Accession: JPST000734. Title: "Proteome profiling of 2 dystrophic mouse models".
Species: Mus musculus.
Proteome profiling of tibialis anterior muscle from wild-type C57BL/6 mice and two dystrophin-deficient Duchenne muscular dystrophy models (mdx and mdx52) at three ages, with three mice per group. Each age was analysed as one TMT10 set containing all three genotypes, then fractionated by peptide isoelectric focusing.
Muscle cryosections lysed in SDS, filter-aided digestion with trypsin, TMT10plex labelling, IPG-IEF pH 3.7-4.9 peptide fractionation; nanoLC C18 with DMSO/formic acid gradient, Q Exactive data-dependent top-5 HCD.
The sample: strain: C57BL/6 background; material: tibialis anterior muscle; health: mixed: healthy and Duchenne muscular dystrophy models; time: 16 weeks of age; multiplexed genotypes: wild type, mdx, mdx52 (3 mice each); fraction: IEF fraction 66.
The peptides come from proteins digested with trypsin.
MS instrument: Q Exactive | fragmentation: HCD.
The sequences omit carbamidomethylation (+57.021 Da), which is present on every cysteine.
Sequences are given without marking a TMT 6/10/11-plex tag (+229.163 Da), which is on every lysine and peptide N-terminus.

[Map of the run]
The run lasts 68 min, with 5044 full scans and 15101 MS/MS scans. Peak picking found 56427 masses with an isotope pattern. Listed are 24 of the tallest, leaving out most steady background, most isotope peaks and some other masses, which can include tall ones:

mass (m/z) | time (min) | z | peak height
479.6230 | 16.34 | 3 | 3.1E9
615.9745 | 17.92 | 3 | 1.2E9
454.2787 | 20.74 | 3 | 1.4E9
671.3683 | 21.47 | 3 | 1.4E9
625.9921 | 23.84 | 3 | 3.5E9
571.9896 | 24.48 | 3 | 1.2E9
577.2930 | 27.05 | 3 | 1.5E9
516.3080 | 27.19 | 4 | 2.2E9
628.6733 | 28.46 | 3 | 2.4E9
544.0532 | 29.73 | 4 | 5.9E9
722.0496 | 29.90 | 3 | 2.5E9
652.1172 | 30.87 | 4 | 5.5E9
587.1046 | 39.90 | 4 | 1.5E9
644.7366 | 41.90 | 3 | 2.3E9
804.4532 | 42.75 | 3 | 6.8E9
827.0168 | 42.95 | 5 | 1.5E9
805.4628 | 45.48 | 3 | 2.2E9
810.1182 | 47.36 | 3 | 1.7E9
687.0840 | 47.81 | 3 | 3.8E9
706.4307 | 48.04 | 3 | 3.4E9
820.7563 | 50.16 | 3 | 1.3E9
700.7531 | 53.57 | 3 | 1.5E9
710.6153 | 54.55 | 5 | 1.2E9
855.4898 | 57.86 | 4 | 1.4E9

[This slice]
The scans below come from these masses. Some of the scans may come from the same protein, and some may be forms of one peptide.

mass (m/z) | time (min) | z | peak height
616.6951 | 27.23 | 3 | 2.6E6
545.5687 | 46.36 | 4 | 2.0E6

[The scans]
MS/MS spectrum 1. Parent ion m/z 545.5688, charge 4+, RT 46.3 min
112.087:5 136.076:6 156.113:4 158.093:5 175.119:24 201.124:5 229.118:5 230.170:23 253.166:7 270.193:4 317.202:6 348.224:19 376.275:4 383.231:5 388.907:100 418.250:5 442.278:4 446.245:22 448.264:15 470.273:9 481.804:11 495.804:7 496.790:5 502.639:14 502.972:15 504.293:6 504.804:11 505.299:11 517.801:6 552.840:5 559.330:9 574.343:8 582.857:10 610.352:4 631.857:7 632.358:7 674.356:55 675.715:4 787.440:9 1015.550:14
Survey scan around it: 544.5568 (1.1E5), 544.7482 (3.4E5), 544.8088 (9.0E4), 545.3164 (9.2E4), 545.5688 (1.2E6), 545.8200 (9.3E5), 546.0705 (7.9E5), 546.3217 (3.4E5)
First choice: SELDLLDIRAEYKR
Estimated probability: 99%
Lower-ranked matches: none in contention
Protein: Annexin A11 (Anxa11, P97384)
Fragment matches: 112.087: imm. R-NH3, 136.076: imm. Y, 158.093: y1-NH3, 175.119: y1, 201.124: internal-LD-CO, 229.118: internal-LD, 230.170: tag ion, 270.193: internal-IR, 317.202: b1, 348.224: y3²⁺, 388.907: y7³⁺, 418.250: a2, 446.245: b2, 448.264: y5²⁺, 470.273: internal-IRAE, 502.639: y10³⁺, 502.972: y10³⁺ iso1, 517.801: y6-NH3²⁺, 559.330: b3, 574.343: y7-NH3²⁺, 582.857: y7²⁺, 631.857: y8-NH3²⁺, 632.358: y8-NH3²⁺ iso1, 674.356: b4, 787.440: b5, 1015.550: b7

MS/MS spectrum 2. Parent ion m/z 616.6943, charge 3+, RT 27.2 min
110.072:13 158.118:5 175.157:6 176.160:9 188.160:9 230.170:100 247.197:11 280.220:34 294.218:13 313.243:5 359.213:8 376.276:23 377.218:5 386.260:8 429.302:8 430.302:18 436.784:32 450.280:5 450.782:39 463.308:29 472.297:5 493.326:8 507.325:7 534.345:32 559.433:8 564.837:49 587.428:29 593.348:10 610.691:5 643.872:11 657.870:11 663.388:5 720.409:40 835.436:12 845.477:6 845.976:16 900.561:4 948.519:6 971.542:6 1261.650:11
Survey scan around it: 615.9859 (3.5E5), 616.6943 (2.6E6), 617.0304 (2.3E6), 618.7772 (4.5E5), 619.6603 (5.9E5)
First choice: KPSELN[Deamidated]GEASK
Estimated probability: 99%
Lower-ranked matches: none in contention
Protein: CD44 antigen (Cd44, P15379)
Fragment matches: 230.170: tag ion, 294.218: b1²⁺, 376.276: y1, 386.260: b3²⁺, 450.782: b4²⁺, 463.308: y2, 507.325: b5²⁺, 534.345: y3, 559.433: a1, 564.837: b6²⁺, 587.428: b1, 593.348: b7²⁺, 610.691: precursor-H2O³⁺, 657.870: b8²⁺, 663.388: y4, 720.409: y5, 835.436: y6, 900.561: b4, 948.519: y7, 1261.650: y10

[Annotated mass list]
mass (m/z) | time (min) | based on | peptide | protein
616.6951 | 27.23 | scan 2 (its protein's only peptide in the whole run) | KPSELN[Deamidated]GEASK | Cd44 (rests on one peptide)
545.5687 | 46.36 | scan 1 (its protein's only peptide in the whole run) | SELDLLDIRAEYKR | Anxa11 (rests on one peptide)